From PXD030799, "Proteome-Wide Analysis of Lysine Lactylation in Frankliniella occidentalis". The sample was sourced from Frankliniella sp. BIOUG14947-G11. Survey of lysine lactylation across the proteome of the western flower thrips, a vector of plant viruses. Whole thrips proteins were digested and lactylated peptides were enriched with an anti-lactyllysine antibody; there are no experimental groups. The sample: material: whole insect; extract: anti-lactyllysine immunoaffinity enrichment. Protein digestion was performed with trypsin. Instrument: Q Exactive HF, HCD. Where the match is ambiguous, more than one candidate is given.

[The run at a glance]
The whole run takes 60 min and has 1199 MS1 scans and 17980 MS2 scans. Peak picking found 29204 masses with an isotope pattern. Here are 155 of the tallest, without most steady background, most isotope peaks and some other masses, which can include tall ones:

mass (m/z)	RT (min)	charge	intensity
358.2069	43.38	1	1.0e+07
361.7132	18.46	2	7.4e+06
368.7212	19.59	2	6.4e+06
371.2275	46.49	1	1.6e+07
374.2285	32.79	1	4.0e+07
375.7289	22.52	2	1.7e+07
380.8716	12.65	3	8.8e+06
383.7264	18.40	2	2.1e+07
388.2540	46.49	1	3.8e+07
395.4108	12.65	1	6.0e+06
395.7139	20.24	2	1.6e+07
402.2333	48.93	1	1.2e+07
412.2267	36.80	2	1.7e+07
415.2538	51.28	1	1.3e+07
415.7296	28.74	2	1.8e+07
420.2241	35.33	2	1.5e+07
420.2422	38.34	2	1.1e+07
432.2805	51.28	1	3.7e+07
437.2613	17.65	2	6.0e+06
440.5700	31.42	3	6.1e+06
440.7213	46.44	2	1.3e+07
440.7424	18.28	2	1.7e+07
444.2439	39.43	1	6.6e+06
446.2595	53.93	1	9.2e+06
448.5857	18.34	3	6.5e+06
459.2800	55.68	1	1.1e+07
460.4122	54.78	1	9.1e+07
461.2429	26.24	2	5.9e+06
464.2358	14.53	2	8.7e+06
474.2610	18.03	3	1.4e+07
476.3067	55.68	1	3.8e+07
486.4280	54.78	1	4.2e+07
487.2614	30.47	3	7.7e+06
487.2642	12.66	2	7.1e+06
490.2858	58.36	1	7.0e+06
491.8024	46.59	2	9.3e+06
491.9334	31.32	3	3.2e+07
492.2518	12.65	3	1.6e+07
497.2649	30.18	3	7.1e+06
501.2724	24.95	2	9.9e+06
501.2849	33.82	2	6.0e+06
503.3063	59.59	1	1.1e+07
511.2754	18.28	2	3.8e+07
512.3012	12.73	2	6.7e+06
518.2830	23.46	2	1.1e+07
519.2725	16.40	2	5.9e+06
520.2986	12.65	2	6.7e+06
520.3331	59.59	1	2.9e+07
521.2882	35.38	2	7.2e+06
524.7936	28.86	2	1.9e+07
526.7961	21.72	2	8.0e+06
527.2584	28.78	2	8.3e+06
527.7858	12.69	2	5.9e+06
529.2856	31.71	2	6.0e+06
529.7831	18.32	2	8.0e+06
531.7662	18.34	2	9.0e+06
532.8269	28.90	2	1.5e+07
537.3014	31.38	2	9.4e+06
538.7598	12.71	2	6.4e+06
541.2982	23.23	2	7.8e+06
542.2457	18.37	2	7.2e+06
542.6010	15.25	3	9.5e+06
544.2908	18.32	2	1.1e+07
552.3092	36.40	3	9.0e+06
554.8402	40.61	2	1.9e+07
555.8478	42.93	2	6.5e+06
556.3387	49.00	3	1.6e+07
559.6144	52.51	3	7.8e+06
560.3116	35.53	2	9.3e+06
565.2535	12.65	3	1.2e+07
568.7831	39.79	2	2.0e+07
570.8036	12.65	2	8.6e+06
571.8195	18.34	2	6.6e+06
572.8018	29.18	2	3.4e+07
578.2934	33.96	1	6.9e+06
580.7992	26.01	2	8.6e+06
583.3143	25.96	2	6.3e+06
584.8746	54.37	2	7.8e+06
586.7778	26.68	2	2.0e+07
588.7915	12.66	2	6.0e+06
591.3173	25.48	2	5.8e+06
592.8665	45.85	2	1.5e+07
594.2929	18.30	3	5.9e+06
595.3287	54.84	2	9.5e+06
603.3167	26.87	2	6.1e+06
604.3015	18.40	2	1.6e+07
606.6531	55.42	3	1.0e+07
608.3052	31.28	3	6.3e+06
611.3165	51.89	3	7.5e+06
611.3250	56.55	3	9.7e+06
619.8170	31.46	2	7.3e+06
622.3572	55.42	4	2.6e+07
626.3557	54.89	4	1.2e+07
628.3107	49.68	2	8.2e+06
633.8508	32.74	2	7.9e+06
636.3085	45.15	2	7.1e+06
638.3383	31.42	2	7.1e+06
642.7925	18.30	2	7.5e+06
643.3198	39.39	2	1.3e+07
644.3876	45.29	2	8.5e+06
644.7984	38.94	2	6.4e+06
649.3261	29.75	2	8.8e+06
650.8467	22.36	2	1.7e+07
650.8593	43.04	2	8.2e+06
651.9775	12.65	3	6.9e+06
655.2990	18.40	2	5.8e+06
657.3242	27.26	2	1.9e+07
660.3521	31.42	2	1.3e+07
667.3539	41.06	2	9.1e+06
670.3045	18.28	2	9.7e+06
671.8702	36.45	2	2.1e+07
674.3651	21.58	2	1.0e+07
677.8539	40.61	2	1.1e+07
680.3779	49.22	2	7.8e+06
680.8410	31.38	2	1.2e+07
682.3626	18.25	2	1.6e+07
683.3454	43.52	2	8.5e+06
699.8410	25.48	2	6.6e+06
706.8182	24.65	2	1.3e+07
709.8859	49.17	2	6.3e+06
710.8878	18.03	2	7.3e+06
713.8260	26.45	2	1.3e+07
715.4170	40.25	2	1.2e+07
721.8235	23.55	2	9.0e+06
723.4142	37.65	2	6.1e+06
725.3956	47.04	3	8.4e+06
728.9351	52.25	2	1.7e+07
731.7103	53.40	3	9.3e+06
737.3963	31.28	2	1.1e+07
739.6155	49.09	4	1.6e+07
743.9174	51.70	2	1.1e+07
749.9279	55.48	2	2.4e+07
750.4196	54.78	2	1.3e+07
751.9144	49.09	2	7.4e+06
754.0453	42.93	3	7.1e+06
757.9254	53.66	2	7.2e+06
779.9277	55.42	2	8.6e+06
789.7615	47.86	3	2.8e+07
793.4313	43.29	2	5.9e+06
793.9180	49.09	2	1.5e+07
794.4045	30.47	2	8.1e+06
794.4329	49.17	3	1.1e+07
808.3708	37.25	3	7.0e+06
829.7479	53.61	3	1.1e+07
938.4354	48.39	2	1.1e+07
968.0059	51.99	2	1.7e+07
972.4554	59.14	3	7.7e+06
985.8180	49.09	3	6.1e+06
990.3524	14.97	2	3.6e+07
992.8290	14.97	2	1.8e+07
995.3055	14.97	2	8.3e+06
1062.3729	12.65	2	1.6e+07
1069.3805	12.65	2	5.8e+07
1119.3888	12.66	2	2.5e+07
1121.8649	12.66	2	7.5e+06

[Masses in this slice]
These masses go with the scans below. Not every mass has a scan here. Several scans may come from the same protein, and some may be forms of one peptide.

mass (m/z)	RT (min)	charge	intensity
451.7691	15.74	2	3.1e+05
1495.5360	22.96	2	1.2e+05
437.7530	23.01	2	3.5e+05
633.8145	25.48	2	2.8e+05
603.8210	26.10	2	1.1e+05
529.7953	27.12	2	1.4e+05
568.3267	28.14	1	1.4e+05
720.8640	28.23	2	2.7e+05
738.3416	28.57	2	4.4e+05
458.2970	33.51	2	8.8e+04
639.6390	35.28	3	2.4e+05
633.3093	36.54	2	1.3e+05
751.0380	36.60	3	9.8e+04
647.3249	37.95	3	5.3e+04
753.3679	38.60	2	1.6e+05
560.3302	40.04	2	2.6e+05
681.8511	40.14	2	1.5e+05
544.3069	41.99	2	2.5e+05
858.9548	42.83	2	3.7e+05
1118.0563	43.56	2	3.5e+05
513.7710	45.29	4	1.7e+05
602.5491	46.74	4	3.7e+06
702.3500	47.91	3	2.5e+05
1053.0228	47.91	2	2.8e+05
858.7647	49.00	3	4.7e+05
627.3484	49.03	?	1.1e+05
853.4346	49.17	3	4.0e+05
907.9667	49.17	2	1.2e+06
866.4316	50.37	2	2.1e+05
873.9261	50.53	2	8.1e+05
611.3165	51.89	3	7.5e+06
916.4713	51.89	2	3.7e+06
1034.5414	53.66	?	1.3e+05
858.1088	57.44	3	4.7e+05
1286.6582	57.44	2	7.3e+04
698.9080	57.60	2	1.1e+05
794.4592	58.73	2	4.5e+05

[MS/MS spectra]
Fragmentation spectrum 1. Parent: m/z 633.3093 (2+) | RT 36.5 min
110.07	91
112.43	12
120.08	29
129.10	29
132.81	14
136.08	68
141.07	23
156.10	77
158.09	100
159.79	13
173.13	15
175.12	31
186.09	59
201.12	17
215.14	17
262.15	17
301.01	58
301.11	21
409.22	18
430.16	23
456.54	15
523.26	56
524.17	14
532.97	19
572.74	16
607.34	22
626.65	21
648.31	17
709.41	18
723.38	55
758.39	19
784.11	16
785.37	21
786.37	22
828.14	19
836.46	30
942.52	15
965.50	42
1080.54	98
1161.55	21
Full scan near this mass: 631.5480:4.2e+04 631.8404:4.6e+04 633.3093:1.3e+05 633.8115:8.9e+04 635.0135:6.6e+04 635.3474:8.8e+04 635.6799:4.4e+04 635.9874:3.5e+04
Candidate: NADELK(lac)NFSR, 90%
Assignments: 158.09: a2 | 1080.54: y8 | 186.09: b2 | 523.26: y4 | 723.38: y5 | 965.50: y7 | 175.12: y1 | 836.46: y6 | 120.08: F immonium | 430.16: b4 | 301.11: b3 | 409.22: y3 | 262.15: y2

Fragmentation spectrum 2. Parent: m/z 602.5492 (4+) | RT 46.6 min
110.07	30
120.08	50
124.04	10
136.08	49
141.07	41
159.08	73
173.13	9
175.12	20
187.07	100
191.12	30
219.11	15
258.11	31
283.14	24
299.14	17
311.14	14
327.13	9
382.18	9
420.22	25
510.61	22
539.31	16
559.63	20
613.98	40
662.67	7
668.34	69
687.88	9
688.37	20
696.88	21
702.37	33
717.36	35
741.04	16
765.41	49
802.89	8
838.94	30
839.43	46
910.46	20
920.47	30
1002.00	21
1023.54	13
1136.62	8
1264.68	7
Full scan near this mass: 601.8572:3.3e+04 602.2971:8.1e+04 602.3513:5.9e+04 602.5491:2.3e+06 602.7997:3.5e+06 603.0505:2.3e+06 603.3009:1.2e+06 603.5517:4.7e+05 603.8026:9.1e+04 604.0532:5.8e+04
Candidate: DAAQIPNTVNATADIHFTYSTR as its M+1 isotope, 30%; alternatively other, 70%
Assignments: 187.07: b2 | 159.08: a2 | 120.08: F immonium | 136.08: Y immonium | 258.11: b3 | 110.07: H immonium | 1002.00: y18-H2O²⁺ | 910.46: b9 | 175.12: y1

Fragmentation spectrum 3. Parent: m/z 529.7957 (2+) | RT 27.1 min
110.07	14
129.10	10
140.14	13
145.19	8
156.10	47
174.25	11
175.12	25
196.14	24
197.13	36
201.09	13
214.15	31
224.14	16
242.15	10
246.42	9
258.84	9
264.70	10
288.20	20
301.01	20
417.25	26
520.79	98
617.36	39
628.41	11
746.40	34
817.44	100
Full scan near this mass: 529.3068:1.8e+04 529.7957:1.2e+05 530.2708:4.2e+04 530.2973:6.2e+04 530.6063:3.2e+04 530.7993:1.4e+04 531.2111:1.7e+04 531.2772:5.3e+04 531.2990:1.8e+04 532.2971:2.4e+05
Candidate: QIAEK(lac)ELR, 90%
Assignments: 817.44: y6 | 520.79: parent-H2O²⁺ | 617.36: y4 | 746.40: y5 | 214.15: a2 | 417.25: y3 | 175.12: y1 | 288.20: y2 | 224.14: b2-H2O | 201.09: int(AE) | 242.15: b2

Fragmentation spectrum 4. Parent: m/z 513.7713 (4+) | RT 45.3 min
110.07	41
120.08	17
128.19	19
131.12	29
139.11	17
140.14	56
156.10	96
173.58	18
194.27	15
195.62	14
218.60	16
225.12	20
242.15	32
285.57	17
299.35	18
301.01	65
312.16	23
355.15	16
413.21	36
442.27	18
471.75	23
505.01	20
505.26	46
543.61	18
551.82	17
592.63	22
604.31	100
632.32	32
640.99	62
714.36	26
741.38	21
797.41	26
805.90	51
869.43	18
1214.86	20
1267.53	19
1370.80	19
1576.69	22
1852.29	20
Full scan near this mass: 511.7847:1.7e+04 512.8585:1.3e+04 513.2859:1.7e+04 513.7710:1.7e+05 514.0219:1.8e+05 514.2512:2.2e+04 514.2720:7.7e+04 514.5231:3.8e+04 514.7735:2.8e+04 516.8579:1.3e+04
Candidate: LQK(lac)EVDRLEDELVHEK, 40%; alternatively other, 60%
Assignments: 604.31: y14³⁺ | 805.90: y13²⁺ | 110.07: H immonium | 413.21: y3 | 242.15: b2 | 714.36: b11²⁺ | 741.38: y12²⁺ | 225.12: b2-NH3 | 442.27: b3 | 869.43: y7

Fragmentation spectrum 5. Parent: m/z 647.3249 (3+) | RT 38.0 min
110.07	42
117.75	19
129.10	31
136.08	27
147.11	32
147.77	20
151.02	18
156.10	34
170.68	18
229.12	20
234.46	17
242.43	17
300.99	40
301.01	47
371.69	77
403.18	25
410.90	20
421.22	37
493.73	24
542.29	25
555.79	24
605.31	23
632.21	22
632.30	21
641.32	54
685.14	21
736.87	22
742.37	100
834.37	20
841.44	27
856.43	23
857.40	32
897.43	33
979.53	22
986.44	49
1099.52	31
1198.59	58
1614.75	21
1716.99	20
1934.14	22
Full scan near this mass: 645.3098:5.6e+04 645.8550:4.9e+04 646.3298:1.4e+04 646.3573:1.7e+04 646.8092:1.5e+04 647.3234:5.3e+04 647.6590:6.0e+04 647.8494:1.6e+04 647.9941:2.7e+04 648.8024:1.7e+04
Candidate: EVDRLEDELVHEK(lac)EK, 85%; alternatively other, 15%
Assignments: 742.37: b6 | 371.69: b6²⁺ | 1198.59: b10 | 641.32: parent-H2O³⁺ | 986.44: b8 | 110.07: H immonium | 421.22: y6²⁺ | 897.43: b14²⁺ | 857.40: b7 | 147.11: y1 | 1099.52: b9 | 129.10: y1-H2O | 841.44: y6 | 542.29: y8²⁺ | 493.73: b8²⁺ | 856.43: y13²⁺ | 605.31: y4 | 229.12: b2

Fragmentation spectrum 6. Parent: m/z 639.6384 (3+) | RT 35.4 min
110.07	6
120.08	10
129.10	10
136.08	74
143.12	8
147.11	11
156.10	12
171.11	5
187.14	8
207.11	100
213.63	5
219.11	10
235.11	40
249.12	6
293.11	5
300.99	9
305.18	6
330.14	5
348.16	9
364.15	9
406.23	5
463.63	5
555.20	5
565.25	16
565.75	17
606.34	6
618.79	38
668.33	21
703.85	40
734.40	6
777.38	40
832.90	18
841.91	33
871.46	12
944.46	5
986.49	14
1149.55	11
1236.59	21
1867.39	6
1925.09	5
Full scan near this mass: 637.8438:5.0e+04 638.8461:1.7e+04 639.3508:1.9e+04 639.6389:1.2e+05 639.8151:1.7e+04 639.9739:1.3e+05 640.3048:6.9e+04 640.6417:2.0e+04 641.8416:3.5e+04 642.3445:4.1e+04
Candidate: AYEFSVSFDHQK(lac)TSAK, 90%
Assignments: 207.11: a2 | 136.08: Y immonium | 777.38: y13²⁺ | 235.11: b2 | 703.85: y12²⁺ | 841.91: y14²⁺ | 832.90: y14-H2O²⁺ | 986.49: y8 | 871.46: y7 | 147.11: y1 | 120.08: F immonium | 129.10: y1-H2O | 364.15: b3 | 734.40: y6 | 110.07: H immonium | 305.18: y3 | 606.34: y5 | 406.23: y4 | 293.11: int(YE)

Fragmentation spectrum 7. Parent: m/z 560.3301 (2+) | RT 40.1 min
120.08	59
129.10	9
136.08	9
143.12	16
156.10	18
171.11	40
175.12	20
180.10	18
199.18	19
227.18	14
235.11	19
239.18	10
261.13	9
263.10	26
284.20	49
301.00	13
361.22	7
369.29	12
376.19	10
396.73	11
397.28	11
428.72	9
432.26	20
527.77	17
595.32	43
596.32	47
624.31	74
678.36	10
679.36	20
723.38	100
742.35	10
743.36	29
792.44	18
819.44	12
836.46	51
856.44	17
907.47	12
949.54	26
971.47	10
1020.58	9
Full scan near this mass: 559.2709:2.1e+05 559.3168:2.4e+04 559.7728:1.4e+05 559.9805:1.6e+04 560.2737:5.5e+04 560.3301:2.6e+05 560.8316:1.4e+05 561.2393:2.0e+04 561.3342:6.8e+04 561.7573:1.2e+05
Candidate: VALIVGQTYR, 99%
Assignments: 723.38: y6 | 624.31: y5 | 836.46: y7 | 284.20: b3 | 171.11: b2 | 949.54: y8 | 175.12: y1 | 199.18: int(LI-CO) | 143.12: a2 | 227.18: int(LI) | 369.29: a4 | 397.28: b4 | 1020.58: y9 | 136.08: Y immonium

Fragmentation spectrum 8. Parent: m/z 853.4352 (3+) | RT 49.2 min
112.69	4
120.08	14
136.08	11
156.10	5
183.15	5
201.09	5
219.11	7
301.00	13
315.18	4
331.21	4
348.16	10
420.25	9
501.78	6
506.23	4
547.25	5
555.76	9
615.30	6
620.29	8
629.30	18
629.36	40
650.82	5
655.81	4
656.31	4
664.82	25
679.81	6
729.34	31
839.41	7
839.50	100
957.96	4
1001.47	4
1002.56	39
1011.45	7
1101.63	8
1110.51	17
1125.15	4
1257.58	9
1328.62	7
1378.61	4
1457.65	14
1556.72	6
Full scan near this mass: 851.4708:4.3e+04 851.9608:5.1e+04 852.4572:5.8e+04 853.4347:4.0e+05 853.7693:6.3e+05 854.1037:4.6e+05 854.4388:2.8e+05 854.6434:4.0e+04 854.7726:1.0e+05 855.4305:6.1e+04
Candidate: not identified

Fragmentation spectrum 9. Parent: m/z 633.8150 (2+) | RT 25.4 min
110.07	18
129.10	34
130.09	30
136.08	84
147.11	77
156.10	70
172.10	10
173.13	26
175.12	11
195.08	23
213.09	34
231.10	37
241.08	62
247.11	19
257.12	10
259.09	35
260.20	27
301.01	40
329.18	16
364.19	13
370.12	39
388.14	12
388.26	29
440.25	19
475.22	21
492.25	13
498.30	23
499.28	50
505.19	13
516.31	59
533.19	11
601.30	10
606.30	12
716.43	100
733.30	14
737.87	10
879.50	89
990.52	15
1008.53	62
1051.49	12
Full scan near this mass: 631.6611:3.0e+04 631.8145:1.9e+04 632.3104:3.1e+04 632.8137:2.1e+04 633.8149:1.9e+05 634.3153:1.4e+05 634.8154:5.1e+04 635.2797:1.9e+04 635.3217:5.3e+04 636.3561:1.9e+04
Candidate: EEEYK(lac)QQIK, 90%
Assignments: 716.43: y5 | 879.50: y6 | 136.08: Y immonium | 147.11: y1 | 1008.53: y7 | 241.08: b2-H2O | 516.31: y4 | 499.28: y4-NH3 | 370.12: b3-H2O | 231.10: a2 | 259.09: b2 | 129.10: y1-H2O | 130.09: y1-NH3 | 388.26: y3 | 260.20: y2 | 498.30: y4-H2O | 440.25: y6²⁺ | 329.18: int(K(lac)Q) | 990.52: y7-H2O | 733.30: b5-H2O | 364.19: int(YK(lac)) | 492.25: int(YK(lac)Q) | 388.14: b3 | 533.19: b4-H2O | 257.12: int(QQ)

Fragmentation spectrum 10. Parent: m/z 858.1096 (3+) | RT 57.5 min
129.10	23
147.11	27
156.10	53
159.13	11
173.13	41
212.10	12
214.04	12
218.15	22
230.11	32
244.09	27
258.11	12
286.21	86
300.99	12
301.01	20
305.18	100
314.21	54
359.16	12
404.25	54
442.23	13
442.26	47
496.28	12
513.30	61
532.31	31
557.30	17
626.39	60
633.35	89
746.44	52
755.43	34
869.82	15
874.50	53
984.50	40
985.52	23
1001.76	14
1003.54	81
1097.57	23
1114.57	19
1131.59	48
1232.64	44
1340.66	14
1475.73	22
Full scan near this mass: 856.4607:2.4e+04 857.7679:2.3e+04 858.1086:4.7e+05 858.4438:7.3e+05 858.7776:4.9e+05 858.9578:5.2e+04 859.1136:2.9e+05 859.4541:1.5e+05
Candidate: K(lac)IQAIENDLDQTQEQLTQVSAK, 90%
Assignments: 305.18: y3 | 633.35: y6 | 286.21: a2 | 1003.54: y9 | 513.30: b4 | 626.39: b5 | 404.25: y4 | 314.21: b2 | 874.50: y8 | 746.44: y7 | 1131.59: y10 | 442.26: b3 | 1232.64: y11 | 173.13: a1 | 984.50: b8 | 755.43: b6 | 230.11: int(QT) | 532.31: y5 | 244.09: int(EN) | 147.11: y1 | 985.52: y9-H2O | 129.10: y1-H2O | 1097.57: b9 | 218.15: y2 | 1475.73: y13 | 1114.57: y10-NH3 | 557.30: y10-H2O²⁺ | 1340.66: b11 | 258.11: int(QE) | 212.10: int(QT-H2O) | 359.16: int(TQE) | 496.28: b4-NH3

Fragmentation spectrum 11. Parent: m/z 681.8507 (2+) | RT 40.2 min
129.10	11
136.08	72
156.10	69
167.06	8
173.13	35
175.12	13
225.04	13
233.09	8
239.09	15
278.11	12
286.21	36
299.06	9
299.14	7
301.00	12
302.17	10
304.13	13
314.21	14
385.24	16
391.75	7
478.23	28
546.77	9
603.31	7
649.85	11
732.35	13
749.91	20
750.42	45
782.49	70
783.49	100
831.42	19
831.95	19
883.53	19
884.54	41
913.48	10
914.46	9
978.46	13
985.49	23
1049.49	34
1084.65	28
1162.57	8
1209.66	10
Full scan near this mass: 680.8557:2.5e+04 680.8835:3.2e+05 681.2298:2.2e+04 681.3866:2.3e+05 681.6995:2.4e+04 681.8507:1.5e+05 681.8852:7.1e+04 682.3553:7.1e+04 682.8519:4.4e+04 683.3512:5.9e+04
Candidate: K(lac)LAM(ox)VEADLER, 90%
Assignments: 286.21: a2 | 173.13: a1 | 1049.49: y9 | 985.49: y9-CH4SO | 831.42: b7 | 385.24: b3 | 314.21: b2 | 732.35: y6 | 175.12: y1 | 978.46: y8 | 649.85: parent-CH4SO²⁺ | 914.46: y8-CH4SO | 1162.57: y10 | 603.31: y5

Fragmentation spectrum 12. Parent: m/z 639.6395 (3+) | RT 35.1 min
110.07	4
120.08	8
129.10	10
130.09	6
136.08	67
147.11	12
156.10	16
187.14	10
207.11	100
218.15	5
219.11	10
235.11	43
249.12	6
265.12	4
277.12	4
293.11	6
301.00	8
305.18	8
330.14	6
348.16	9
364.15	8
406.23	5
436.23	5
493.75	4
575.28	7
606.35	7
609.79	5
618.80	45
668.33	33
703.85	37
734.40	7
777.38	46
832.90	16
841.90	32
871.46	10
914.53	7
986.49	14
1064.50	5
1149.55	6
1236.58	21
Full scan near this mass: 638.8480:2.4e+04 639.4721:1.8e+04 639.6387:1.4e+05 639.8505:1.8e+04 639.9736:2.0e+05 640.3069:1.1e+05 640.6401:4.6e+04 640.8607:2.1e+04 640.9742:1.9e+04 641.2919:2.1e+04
The same precursor as scan 6 and at about the same time. Recurring here: scan 6's y4, y5, y6, y7, y8, y12²⁺, y13²⁺ and y14²⁺.
Candidate: AYEFSVSFDHQK(lac)TSAK, 90%
Assignments: 207.11: a2 | 136.08: Y immonium | 777.38: y13²⁺ | 235.11: b2 | 703.85: y12²⁺ | 841.90: y14²⁺ | 832.90: y14-H2O²⁺ | 986.49: y8 | 147.11: y1 | 129.10: y1-H2O | 871.46: y7 | 120.08: F immonium | 364.15: b3 | 305.18: y3 | 734.40: y6 | 606.35: y5 | 130.09: y1-NH3 | 293.11: int(YE) | 249.12: int(EF-CO) | 406.23: y4 | 218.15: y2 | 436.23: y7²⁺ | 110.07: H immonium | 493.75: y8²⁺ | 277.12: int(EF) | 265.12: int(YE-CO)

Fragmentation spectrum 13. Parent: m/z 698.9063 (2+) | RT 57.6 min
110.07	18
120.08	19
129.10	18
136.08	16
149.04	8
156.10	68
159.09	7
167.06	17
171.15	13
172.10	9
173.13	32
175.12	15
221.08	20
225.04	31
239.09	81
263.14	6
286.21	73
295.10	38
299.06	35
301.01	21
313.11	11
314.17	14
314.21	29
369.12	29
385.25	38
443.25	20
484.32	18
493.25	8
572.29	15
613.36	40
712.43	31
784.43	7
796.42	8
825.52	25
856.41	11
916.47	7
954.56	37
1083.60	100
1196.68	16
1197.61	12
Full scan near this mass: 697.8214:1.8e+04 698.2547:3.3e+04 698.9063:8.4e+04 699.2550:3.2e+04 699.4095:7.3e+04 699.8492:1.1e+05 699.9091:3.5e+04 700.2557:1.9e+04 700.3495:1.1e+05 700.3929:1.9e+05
Candidate: K(lac)LEELVEVPIR, 90%
Assignments: 1083.60: y9 | 286.21: a2 | 613.36: y5 | 385.25: y3 | 954.56: y8 | 173.13: a1 | 712.43: y6 | 314.21: b2 | 825.52: y7 | 443.25: b3 | 484.32: y4 | 1196.68: y10 | 175.12: y1 | 572.29: b4

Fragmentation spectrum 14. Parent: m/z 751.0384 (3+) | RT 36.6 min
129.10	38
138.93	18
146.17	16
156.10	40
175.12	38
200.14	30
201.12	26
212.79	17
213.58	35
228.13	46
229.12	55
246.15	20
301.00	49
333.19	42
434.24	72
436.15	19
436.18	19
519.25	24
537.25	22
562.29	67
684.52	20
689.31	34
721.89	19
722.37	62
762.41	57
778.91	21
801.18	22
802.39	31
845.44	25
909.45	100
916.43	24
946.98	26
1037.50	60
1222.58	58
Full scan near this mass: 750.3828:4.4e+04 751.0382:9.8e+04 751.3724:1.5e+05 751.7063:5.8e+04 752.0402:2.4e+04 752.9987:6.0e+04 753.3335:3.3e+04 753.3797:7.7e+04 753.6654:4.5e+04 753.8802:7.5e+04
Candidate: LDSSASQININAQM(ox)K(lac)QTSAR, 75%; alternatively other, 25%
Assignments: 909.45: y7 | 434.24: y4 | 562.29: y5 | 1037.50: y8 | 1222.58: y10 | 762.41: y6 | 229.12: b2 | 228.13: int(IN) | 333.19: y3 | 175.12: y1 | 689.31: b7 | 802.39: b8 | 200.14: int(IN-CO) | 201.12: a2 | 845.44: y7-CH4SO | 519.25: y8²⁺ | 916.43: b9 | 246.15: y2

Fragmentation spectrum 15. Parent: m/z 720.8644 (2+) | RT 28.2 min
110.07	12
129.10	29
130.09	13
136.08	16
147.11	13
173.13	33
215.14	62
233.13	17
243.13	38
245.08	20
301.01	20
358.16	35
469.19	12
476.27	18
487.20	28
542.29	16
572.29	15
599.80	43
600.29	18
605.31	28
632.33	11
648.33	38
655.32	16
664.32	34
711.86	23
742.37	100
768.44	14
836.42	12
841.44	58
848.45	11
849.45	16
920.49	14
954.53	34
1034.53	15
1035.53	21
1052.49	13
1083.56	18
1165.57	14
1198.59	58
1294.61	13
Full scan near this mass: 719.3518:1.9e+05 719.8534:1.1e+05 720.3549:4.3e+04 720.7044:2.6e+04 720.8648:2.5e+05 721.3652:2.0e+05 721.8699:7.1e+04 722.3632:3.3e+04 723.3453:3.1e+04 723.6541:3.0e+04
Compared with scan 5, the neutral mass is about 499.24 Da lighter. The peaks in common include that scan's y1, y4, y6 and y8²⁺. Shifted by that mass: that scan's b6 to 243.13 (b2 here), b7 to 358.16 (b3 here), b8 to 487.20 (b4 here), b9 to 600.29 (b5 here).
Candidate: LEDELVHEK(lac)EK, 90%
Assignments: 742.37: y5 | 215.14: a2 | 1198.59: y9 | 841.44: y6 | 599.80: y9²⁺ | 243.13: b2 | 358.16: b3 | 954.53: y7 | 664.32: y10²⁺ | 129.10: y1-H2O | 605.31: y4 | 487.20: b4 | 711.86: parent-H2O²⁺ | 245.08: int(ED) | 1083.56: y8 | 476.27: y3 | 600.29: b5 | 655.32: y10-H2O²⁺ | 542.29: y8²⁺ | 572.29: a5 | 1165.57: b9 | 130.09: y1-NH3 | 147.11: y1 | 1294.61: b10 | 110.07: H immonium | 469.19: b4-H2O | 836.42: b7

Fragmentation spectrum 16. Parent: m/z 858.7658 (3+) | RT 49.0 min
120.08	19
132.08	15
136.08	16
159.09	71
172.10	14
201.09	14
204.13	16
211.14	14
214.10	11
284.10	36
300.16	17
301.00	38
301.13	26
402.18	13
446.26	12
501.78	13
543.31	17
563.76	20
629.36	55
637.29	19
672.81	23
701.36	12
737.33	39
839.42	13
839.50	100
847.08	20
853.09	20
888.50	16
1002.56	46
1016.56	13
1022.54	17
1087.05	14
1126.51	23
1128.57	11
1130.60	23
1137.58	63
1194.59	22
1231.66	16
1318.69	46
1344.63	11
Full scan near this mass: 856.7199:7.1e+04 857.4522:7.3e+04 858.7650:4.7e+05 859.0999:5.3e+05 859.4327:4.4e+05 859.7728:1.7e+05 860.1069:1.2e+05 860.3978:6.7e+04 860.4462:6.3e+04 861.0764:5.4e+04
Candidate: AGQ(deam)AK(hib)SHSGDVFAEVYPLPANTVK as its M+1 isotope, 35%; alternatively other, 65%
Assignments: 839.50: y8 | 629.36: y6 | 1002.56: y9 | 120.08: F immonium | 300.16: int(AEV) | 136.08: Y immonium | 501.78: y9²⁺

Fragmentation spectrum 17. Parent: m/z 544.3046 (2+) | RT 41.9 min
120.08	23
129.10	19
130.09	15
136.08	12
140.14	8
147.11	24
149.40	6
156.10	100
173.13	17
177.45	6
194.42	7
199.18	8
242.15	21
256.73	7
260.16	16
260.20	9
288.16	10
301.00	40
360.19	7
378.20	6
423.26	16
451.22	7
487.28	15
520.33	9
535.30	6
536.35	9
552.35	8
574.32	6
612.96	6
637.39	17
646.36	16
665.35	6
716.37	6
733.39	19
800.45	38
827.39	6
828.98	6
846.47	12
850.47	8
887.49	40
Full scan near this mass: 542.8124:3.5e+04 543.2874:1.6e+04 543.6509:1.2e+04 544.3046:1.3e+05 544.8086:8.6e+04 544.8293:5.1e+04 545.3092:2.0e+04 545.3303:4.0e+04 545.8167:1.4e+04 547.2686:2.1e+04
Candidate: K(lac)SYTLYLK, 90%
Assignments: 887.49: y7 | 800.45: y6 | 147.11: y1 | 129.10: y1-H2O | 173.13: a1 | 637.39: y5 | 423.26: y3 | 260.16: a2 | 130.09: y1-NH3 | 136.08: Y immonium | 288.16: b2 | 536.35: y4 | 260.20: y2 | 451.22: b3 | 360.19: int(YTL-H2O) | 535.30: parent-H2O²⁺ | 378.20: int(YTL) | 665.35: b5

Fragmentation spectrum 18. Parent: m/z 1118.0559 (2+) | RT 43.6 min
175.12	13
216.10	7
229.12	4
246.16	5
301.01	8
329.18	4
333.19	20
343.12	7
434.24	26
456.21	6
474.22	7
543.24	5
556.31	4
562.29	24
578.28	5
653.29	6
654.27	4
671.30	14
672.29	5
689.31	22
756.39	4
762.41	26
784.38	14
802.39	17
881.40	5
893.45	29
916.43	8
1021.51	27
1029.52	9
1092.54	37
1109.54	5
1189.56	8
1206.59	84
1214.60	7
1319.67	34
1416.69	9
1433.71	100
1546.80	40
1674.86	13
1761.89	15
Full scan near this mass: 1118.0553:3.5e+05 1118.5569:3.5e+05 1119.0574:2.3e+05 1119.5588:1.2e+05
Candidate: LDSSASQININAQMK(lac)QTSAR, 75%; alternatively other, 25%
Assignments: 1433.71: y12 | 1206.59: y10 | 1546.80: y13 | 1092.54: y9 | 1319.67: y11 | 893.45: y7 | 1021.51: y8 | 434.24: y4 | 762.41: y6 | 562.29: y5 | 689.31: b7 | 333.19: y3 | 802.39: b8 | 1761.89: y15 | 671.30: b7-H2O | 784.38: b8-H2O | 1674.86: y14 | 175.12: y1 | 1029.52: b10 | 1416.69: y12-NH3 | 916.43: b9 | 1189.56: y10-NH3 | 474.22: b5 | 1214.60: b12 | 216.10: int(SQ) | 456.21: b5-H2O | 246.16: y2 | 672.29: b7-NH3 | 543.24: b6-H2O | 1109.54: parent-NH3²⁺ | 229.12: b2 | 329.18: int(K(lac)Q)

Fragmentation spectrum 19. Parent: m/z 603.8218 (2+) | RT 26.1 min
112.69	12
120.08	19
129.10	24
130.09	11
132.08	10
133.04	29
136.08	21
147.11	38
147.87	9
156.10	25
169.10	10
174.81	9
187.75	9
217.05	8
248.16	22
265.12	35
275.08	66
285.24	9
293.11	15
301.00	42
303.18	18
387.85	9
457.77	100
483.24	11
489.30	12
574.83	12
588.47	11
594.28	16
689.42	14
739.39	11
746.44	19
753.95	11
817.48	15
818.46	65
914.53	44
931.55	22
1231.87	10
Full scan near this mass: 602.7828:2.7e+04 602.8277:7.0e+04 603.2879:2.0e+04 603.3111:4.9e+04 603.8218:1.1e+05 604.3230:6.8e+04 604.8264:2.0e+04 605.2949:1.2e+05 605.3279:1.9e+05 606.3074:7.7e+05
Candidate: YEPAAK(lac)SQLK, 35%; alternatively other, 65%
Assignments: 457.77: y8²⁺ | 914.53: y8 | 147.11: y1 | 265.12: a2 | 129.10: y1-H2O | 136.08: Y immonium | 746.44: y6 | 293.11: b2 | 817.48: y7 | 130.09: y1-NH3

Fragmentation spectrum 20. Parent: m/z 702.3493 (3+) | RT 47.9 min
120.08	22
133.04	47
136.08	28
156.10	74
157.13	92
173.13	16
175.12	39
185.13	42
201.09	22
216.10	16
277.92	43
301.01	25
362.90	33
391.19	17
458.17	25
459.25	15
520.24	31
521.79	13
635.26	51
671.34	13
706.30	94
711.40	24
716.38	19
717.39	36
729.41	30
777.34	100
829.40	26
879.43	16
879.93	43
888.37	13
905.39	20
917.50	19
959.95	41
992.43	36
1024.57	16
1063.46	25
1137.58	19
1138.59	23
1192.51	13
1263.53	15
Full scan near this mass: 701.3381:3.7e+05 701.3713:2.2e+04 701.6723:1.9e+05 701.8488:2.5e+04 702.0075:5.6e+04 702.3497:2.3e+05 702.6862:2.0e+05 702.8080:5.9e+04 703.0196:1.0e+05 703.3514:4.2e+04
Candidate: LATATAK(lac)LAEASQAADESER, 90%
Assignments: 777.34: y7 | 706.30: y6 | 157.13: a2 | 635.26: y5 | 185.13: b2 | 175.12: y1 | 992.43: y9 | 520.24: y4 | 729.41: b7 | 1063.46: y10 | 711.40: b7-H2O | 201.09: int(AE) | 905.39: y8 | 391.19: y3 | 1024.57: b10-H2O | 216.10: int(SQ) | 1263.53: y12 | 888.37: y8-NH3 | 521.79: b10²⁺ | 1192.51: y11

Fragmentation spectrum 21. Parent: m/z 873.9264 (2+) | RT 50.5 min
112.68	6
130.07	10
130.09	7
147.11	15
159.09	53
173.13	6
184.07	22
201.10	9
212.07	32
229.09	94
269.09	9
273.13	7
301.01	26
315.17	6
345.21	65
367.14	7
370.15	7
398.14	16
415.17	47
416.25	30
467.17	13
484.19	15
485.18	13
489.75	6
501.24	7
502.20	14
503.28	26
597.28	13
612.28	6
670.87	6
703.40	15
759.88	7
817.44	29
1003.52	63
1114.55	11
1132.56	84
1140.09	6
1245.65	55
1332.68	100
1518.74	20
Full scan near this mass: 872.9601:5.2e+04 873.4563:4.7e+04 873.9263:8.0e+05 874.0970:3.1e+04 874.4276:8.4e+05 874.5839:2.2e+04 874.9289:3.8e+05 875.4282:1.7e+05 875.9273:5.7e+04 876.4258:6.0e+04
Candidate: NNWSIEWNK(lac)SAPTK, 90%
Assignments: 1332.68: y11 | 229.09: b2 | 1132.56: y9 | 345.21: y3 | 1003.52: y8 | 1245.65: y10 | 159.09: W immonium | 415.17: b3 | 212.07: b2-NH3 | 416.25: y4 | 817.44: y7 | 503.28: y5 | 1518.74: y12 | 398.14: b3-NH3 | 484.19: b4-H2O | 147.11: y1 | 703.40: y6 | 502.20: b4 | 485.18: b4-NH3 | 597.28: b5-H2O | 1114.55: y9-H2O | 201.10: a2 | 759.88: y12²⁺ | 130.09: y1-NH3 | 501.24: int(WNK(lac)) | 315.17: int(NK(lac))

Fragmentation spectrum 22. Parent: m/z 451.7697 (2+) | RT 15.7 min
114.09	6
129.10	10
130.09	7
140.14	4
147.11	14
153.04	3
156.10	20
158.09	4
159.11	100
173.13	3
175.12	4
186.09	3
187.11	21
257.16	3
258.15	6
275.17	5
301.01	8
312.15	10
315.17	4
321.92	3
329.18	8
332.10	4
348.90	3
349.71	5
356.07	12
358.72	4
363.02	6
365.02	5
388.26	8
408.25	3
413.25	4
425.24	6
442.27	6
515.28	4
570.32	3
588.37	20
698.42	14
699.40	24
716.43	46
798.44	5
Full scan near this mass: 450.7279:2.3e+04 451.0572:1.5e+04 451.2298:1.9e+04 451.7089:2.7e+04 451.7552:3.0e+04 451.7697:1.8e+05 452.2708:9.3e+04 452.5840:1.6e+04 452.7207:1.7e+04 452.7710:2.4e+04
Candidate: SVQK(lac)LQK, 90%
Assignments: 159.11: a2 | 716.43: y5 | 699.40: y5-NH3 | 187.11: b2 | 588.37: y4 | 147.11: y1 | 129.10: y1-H2O | 388.26: y3 | 329.18: int(QK(lac)) | 130.09: y1-NH3 | 258.15: b4²⁺ | 442.27: int(QK(lac)L) | 275.17: y2 | 515.28: b4 | 315.17: b3 | 358.72: y5²⁺ | 257.16: y2-H2O | 408.25: y6²⁺ | 570.32: int(QK(lac)LQ)

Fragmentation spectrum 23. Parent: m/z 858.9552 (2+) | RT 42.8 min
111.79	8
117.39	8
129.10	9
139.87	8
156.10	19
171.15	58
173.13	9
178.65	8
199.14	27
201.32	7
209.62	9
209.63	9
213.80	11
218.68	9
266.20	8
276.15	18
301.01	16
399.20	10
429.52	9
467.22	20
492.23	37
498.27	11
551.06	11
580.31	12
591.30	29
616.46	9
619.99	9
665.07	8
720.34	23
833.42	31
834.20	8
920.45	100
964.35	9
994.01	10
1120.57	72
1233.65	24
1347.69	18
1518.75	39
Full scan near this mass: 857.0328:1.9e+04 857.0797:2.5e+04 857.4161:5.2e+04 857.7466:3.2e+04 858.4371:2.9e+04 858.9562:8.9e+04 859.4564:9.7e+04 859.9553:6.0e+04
Candidate: VVGNNLK(lac)SLEVSEEK, 90%
Assignments: 920.45: y8 | 1120.57: y9 | 171.15: a2 | 1518.75: y13 | 492.23: y4 | 833.42: y7 | 591.30: y5 | 199.14: b2 | 1233.65: y10 | 720.34: y6 | 467.22: b5-NH3 | 276.15: y2 | 1347.69: y11 | 580.31: b6-NH3 | 399.20: int(GNNL) | 129.10: y1-H2O

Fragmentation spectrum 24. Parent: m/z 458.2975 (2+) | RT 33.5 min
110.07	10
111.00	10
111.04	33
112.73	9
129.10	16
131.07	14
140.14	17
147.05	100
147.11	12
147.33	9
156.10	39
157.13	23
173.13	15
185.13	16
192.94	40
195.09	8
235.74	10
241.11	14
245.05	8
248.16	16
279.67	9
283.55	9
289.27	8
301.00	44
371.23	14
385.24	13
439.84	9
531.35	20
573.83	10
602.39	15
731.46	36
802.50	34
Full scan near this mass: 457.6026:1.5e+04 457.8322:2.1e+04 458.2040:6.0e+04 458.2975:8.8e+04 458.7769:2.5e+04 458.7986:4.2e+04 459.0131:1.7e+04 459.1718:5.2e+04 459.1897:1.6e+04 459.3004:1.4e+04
Candidate: LAK(lac)GILTK, 90%
Assignments: 731.46: y6 | 802.50: y7 | 157.13: a2 | 531.35: y5 | 185.13: b2 | 129.10: y1-H2O | 248.16: y2 | 371.23: int(K(lac)GI) | 385.24: b3 | 147.11: y1

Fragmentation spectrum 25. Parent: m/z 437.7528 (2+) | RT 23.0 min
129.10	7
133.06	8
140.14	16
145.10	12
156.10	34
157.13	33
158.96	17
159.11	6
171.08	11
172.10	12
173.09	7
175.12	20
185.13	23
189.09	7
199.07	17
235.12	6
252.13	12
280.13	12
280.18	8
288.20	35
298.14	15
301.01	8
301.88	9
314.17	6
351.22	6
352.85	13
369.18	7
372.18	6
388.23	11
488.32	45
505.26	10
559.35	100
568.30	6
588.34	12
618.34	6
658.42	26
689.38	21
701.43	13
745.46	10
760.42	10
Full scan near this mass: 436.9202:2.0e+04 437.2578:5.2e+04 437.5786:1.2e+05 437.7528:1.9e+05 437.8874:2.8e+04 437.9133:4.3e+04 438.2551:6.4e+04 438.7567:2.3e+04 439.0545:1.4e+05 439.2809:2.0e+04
Candidate: ESVAK(lac)LR, 90%
Assignments: 559.35: y4 | 488.32: y3 | 288.20: y2 | 658.42: y5 | 175.12: y1 | 199.07: b2-H2O | 298.14: b3-H2O | 745.46: y6 | 280.18: y4²⁺ | 189.09: a2 | 369.18: b4-H2O

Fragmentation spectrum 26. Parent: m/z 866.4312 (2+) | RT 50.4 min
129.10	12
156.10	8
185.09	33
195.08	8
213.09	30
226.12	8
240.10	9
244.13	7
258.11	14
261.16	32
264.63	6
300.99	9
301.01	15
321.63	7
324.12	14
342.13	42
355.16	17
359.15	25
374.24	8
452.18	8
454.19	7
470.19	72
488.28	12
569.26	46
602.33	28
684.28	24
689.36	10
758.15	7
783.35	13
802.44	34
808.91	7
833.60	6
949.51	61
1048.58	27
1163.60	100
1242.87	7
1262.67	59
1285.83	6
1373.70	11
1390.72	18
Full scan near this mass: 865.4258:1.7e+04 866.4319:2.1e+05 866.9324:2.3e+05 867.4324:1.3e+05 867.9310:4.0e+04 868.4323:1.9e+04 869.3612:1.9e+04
Candidate: DPEQVDVFK(lac)NNINK, 90%
Assignments: 1163.60: y9 | 470.19: b4 | 949.51: y7 | 1262.67: y10 | 569.26: b5 | 342.13: b3 | 802.44: y6 | 185.09: a2 | 261.16: y2 | 213.09: b2 | 602.33: y5 | 1048.58: y8 | 684.28: b6 | 1390.72: y11 | 355.16: int(PEQ) | 258.11: int(EQ) | 324.12: b3-H2O | 783.35: b7 | 129.10: y1-H2O | 488.28: y4 | 1373.70: y11-NH3 | 240.10: int(EQ-H2O) | 374.24: y3 | 452.18: b4-H2O | 195.08: b2-H2O | 808.91: y13²⁺ | 244.13: y2-NH3

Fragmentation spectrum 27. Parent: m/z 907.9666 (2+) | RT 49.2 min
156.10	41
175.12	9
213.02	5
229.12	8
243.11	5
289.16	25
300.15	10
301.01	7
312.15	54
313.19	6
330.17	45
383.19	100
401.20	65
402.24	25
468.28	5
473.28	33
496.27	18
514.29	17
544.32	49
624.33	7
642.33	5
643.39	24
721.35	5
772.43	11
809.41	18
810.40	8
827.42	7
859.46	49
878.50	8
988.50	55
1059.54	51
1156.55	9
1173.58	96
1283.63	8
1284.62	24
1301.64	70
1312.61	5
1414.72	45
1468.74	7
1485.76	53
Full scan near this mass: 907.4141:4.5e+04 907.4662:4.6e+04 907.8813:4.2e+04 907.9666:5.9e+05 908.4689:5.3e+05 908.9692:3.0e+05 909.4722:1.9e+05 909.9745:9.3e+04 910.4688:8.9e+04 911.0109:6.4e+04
Candidate: EK(lac)ALQNAESEVAALNR, 90%
Assignments: 383.19: b3-H2O | 1173.58: y11 | 1301.64: y12 | 401.20: b3 | 988.50: y9 | 312.15: b2-H2O | 1485.76: y14 | 1059.54: y10 | 859.46: y8 | 544.32: y5 | 1414.72: y13 | 330.17: b2 | 473.28: y4 | 402.24: y3 | 289.16: y2 | 643.39: y6 | 1284.62: y12-NH3 | 496.27: b4-H2O | 809.41: b7-H2O | 514.29: b4 | 772.43: y7 | 300.15: int(EVA) | 175.12: y1 | 1156.55: y11-NH3 | 1283.63: y12-H2O | 229.12: int(EV) | 810.40: b7-NH3 | 827.42: b7 | 1468.74: y14-NH3 | 624.33: b5-H2O | 313.19: int(ALQ) | 243.11: int(QN)

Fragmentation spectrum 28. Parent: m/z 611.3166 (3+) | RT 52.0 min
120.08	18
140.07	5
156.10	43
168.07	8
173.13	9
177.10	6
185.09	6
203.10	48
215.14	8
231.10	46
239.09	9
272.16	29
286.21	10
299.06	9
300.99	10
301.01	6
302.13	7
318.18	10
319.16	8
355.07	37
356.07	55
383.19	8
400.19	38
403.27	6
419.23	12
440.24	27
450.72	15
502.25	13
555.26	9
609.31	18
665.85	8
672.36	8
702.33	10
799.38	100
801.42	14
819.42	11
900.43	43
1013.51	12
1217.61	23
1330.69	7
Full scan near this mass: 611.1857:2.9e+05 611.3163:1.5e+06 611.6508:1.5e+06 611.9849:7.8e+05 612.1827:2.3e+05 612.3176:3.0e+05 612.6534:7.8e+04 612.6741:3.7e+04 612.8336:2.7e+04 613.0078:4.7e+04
Candidate: TEAK(lac)IGFITPFDHQR, 90%
Assignments: 799.38: y6 | 203.10: a2 | 231.10: b2 | 900.43: y7 | 400.19: y6²⁺ | 272.16: int(AK(lac)) | 440.24: y3 | 1217.61: y10 | 120.08: F immonium | 609.31: y10²⁺ | 450.72: y7²⁺ | 801.42: y13²⁺ | 502.25: b4 | 419.23: int(GFIT) | 1013.51: y8 | 819.42: b7 | 702.33: y5 | 318.18: int(IGF) | 555.26: y4 | 665.85: y11²⁺ | 215.14: int(IT) | 672.36: b6 | 1330.69: y11 | 302.13: b3

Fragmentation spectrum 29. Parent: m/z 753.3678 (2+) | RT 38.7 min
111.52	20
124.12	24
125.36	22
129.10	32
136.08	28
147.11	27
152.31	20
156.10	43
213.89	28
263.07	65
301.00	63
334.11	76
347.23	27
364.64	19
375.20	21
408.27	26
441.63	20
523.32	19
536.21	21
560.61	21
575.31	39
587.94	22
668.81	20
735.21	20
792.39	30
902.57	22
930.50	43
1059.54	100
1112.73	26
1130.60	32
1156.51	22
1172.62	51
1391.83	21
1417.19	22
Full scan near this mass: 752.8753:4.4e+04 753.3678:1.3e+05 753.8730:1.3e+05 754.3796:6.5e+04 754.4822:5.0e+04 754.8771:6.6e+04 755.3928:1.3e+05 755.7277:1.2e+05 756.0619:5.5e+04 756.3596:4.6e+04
Candidate: M(ox)DALENQLK(lac)EAR, 90%
Assignments: 1059.54: y8 | 334.11: b3 | 263.07: b2 | 1172.62: y9 | 930.50: y7 | 575.31: y4 | 375.20: y3

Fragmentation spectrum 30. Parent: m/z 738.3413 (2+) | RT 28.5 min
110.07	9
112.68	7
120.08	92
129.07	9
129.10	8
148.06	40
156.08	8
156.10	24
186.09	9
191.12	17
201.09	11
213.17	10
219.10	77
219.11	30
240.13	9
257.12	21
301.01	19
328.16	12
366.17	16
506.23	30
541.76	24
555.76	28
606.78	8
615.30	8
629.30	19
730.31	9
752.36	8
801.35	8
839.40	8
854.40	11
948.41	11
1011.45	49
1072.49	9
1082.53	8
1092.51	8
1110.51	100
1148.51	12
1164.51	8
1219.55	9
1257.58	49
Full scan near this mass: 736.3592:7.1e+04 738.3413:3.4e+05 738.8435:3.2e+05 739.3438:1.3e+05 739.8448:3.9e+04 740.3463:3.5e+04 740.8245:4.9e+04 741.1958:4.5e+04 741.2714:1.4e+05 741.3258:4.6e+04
Candidate: AGQAK(lac)SHSGDVFAE, 90%
Assignments: 1110.51: b11 | 120.08: F immonium | 219.10: y2 | 1011.45: b10 | 1257.58: b12 | 148.06: y1 | 506.23: b10²⁺ | 219.11: int(FA) | 555.76: b11²⁺ | 257.12: b3 | 629.30: b12²⁺ | 191.12: int(FA-CO) | 366.17: y3 | 328.16: b4 | 1148.51: y10 | 201.09: y2-H2O | 948.41: y9 | 1219.55: y11 | 186.09: int(GQ) | 129.07: b2 | 110.07: H immonium | 839.40: b8 | 1082.53: a11 | 752.36: b7 | 1092.51: b11-H2O

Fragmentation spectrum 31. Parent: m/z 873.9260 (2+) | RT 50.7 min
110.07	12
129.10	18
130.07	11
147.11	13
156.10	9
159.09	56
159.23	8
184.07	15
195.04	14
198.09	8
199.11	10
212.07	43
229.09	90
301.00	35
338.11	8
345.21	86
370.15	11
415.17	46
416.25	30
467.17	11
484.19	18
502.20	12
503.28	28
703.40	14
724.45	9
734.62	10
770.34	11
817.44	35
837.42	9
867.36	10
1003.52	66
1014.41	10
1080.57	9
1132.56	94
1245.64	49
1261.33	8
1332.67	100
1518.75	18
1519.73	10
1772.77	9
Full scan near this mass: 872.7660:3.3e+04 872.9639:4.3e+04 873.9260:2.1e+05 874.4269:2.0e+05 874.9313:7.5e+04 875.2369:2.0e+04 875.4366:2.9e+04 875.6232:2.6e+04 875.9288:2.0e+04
Same precursor as scan 21 and at about the same time. Shared peaks include that scan's y5, y6, y7, y8, y9, y10, y11 and y12.
Candidate: NNWSIEWNK(lac)SAPTK, 90%
Assignments: 1332.67: y11 | 1132.56: y9 | 229.09: b2 | 345.21: y3 | 1003.52: y8 | 159.09: W immonium | 1245.64: y10 | 415.17: b3 | 212.07: b2-NH3 | 817.44: y7 | 416.25: y4 | 503.28: y5 | 484.19: b4-H2O | 129.10: y1-H2O | 1518.75: y12 | 703.40: y6 | 147.11: y1 | 502.20: b4 | 199.11: int(PT)

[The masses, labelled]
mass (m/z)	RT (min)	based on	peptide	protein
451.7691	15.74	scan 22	SVQK(lac)LQK	Tropomyosin Per a 7.0102 isoform X8 (A0A9C6WX62)
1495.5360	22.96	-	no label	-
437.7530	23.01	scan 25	ESVAK(lac)LR	Retinaldehyde-binding protein 1 (A0A6J1SL96)
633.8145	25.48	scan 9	EEEYK(lac)QQIK	Tropomyosin Per a 7.0102 isoform X8 (A0A9C6WX62)
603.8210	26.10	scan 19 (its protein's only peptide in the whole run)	YEPAAK(lac)SQLK (only a guess)	Asparagine--tRNA ligase, cytoplasmic (A0A6J1S795), if the peptide is right (rests on one peptide)
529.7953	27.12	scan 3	QIAEK(lac)ELR	Retinaldehyde-binding protein 1 (A0A6J1SL96)
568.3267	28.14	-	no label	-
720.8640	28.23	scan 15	LEDELVHEK(lac)EK	Tropomyosin Per a 7.0102 isoform X8 (A0A9C6WX62)
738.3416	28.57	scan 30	AGQAK(lac)SHSGDVFAE	Vitellogenin-1-like (A0A9C6XBK8)
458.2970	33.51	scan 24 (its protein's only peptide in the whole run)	LAK(lac)GILTK	Triokinase/FMN cyclase (A0A6J1SL18) (rests on one peptide)
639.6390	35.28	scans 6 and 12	AYEFSVSFDHQK(lac)TSAK	Vitellogenin-1-like (A0A9C6XBK8)
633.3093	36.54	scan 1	NADELK(lac)NFSR	T-complex protein 1 subunit theta (A0A6J1SEW2)
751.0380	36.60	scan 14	LDSSASQININAQM(ox)K(lac)QTSAR (uncertain)	Vitellogenin-1-like (A0A9C6XBK8), if the peptide is right
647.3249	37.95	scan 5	EVDRLEDELVHEK(lac)EK	Tropomyosin Per a 7.0102 isoform X8 (A0A9C6WX62)
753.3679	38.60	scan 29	M(ox)DALENQLK(lac)EAR	Tropomyosin Per a 7.0102 isoform X8 (A0A9C6WX62)
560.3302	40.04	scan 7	VALIVGQTYR	Vitellogenin-1-like (A0A9C6XBK8)
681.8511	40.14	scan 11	K(lac)LAM(ox)VEADLER	Tropomyosin Per a 7.0102 isoform X8 (A0A9C6WX62)
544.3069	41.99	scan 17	K(lac)SYTLYLK	Translationally-controlled tumor protein homolog (A0A6J1T1L3)
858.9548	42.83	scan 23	VVGNNLK(lac)SLEVSEEK	Tropomyosin Per a 7.0102 isoform X8 (A0A9C6WX62)
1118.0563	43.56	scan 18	LDSSASQININAQMK(lac)QTSAR (uncertain)	Vitellogenin-1-like (A0A9C6XBK8), if the peptide is right
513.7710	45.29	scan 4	LQK(lac)EVDRLEDELVHEK (only a guess)	Tropomyosin Per a 7.0102 isoform X8 (A0A9C6WX62), if the peptide is right
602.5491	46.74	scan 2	DAAQIPNTVNATADIHFTYSTR as its M+1 isotope (only a guess)	Vitellogenin-1-like (A0A9C6XBK8), if the peptide is right
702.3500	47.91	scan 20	LATATAK(lac)LAEASQAADESER	Tropomyosin Per a 7.0102 isoform X8 (A0A9C6WX62)
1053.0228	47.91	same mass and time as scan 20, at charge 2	LATATAK(lac)LAEASQAADESER	Tropomyosin Per a 7.0102 isoform X8 (A0A9C6WX62)
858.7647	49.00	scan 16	AGQ(deam)AK(hib)SHSGDVFAEVYPLPANTVK as its M+1 isotope (only a guess)	Vitellogenin-1-like (A0A9C6XBK8), if the peptide is right
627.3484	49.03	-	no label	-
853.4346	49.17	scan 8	no label	-
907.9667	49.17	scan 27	EK(lac)ALQNAESEVAALNR	Tropomyosin Per a 7.0102 isoform X8 (A0A9C6WX62)
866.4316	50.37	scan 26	DPEQVDVFK(lac)NNINK	Translationally-controlled tumor protein homolog (A0A6J1T1L3)
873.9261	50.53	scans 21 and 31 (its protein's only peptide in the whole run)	NNWSIEWNK(lac)SAPTK	COX1 (rests on one peptide)
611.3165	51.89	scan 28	TEAK(lac)IGFITPFDHQR	Vitellogenin-1-like (A0A9C6XBK8)
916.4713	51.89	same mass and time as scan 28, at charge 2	TEAK(lac)IGFITPFDHQR	Vitellogenin-1-like (A0A9C6XBK8)
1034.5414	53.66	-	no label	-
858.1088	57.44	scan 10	K(lac)IQAIENDLDQTQEQLTQVSAK	Tropomyosin Per a 7.0102 isoform X8 (A0A9C6WX62)
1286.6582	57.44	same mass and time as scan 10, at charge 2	K(lac)IQAIENDLDQTQEQLTQVSAK	Tropomyosin Per a 7.0102 isoform X8 (A0A9C6WX62)
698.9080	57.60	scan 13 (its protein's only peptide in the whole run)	K(lac)LEELVEVPIR	Adenylosuccinate synthetase (A0A9C6UDX2) (rests on one peptide)
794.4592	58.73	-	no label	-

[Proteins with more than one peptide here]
- Scans 3 and 25: 2 peptides of Retinaldehyde-binding protein 1 (LOC113208641, A0A6J1SL96, Frankliniella occidentalis). These scans cover residues 18-25 and 33-39 of its 288 residues.
- Scans 5, 9, 10, 11, 15, 20, 22, 23, 27 and 29: 10 peptides of Tropomyosin Per a 7.0102 isoform X8 (LOC113209560, A0A9C6WX62, Frankliniella occidentalis). These scans cover residues 49-70, 75-90, 106-125, 141-152, 168-178, 199-213, 218-226 and 245-266 of its 283 residues. Scan 4 may belong here too.
- Scans 6, 7, 12, 28 and 30: 4 peptides of Vitellogenin-1-like (LOC113214411, A0A9C6XBK8, Frankliniella occidentalis). These scans cover residues 242-256, 385-400, 841-854 and 881-890 of its 1036 residues. Scans 2, 14, 16 and 18 may belong here too.
- Scans 17 and 26: 2 peptides of Translationally-controlled tumor protein homolog (LOC113212417, A0A6J1T1L3, Frankliniella occidentalis). These scans cover residues 84-91 and 105-118 of its 172 residues.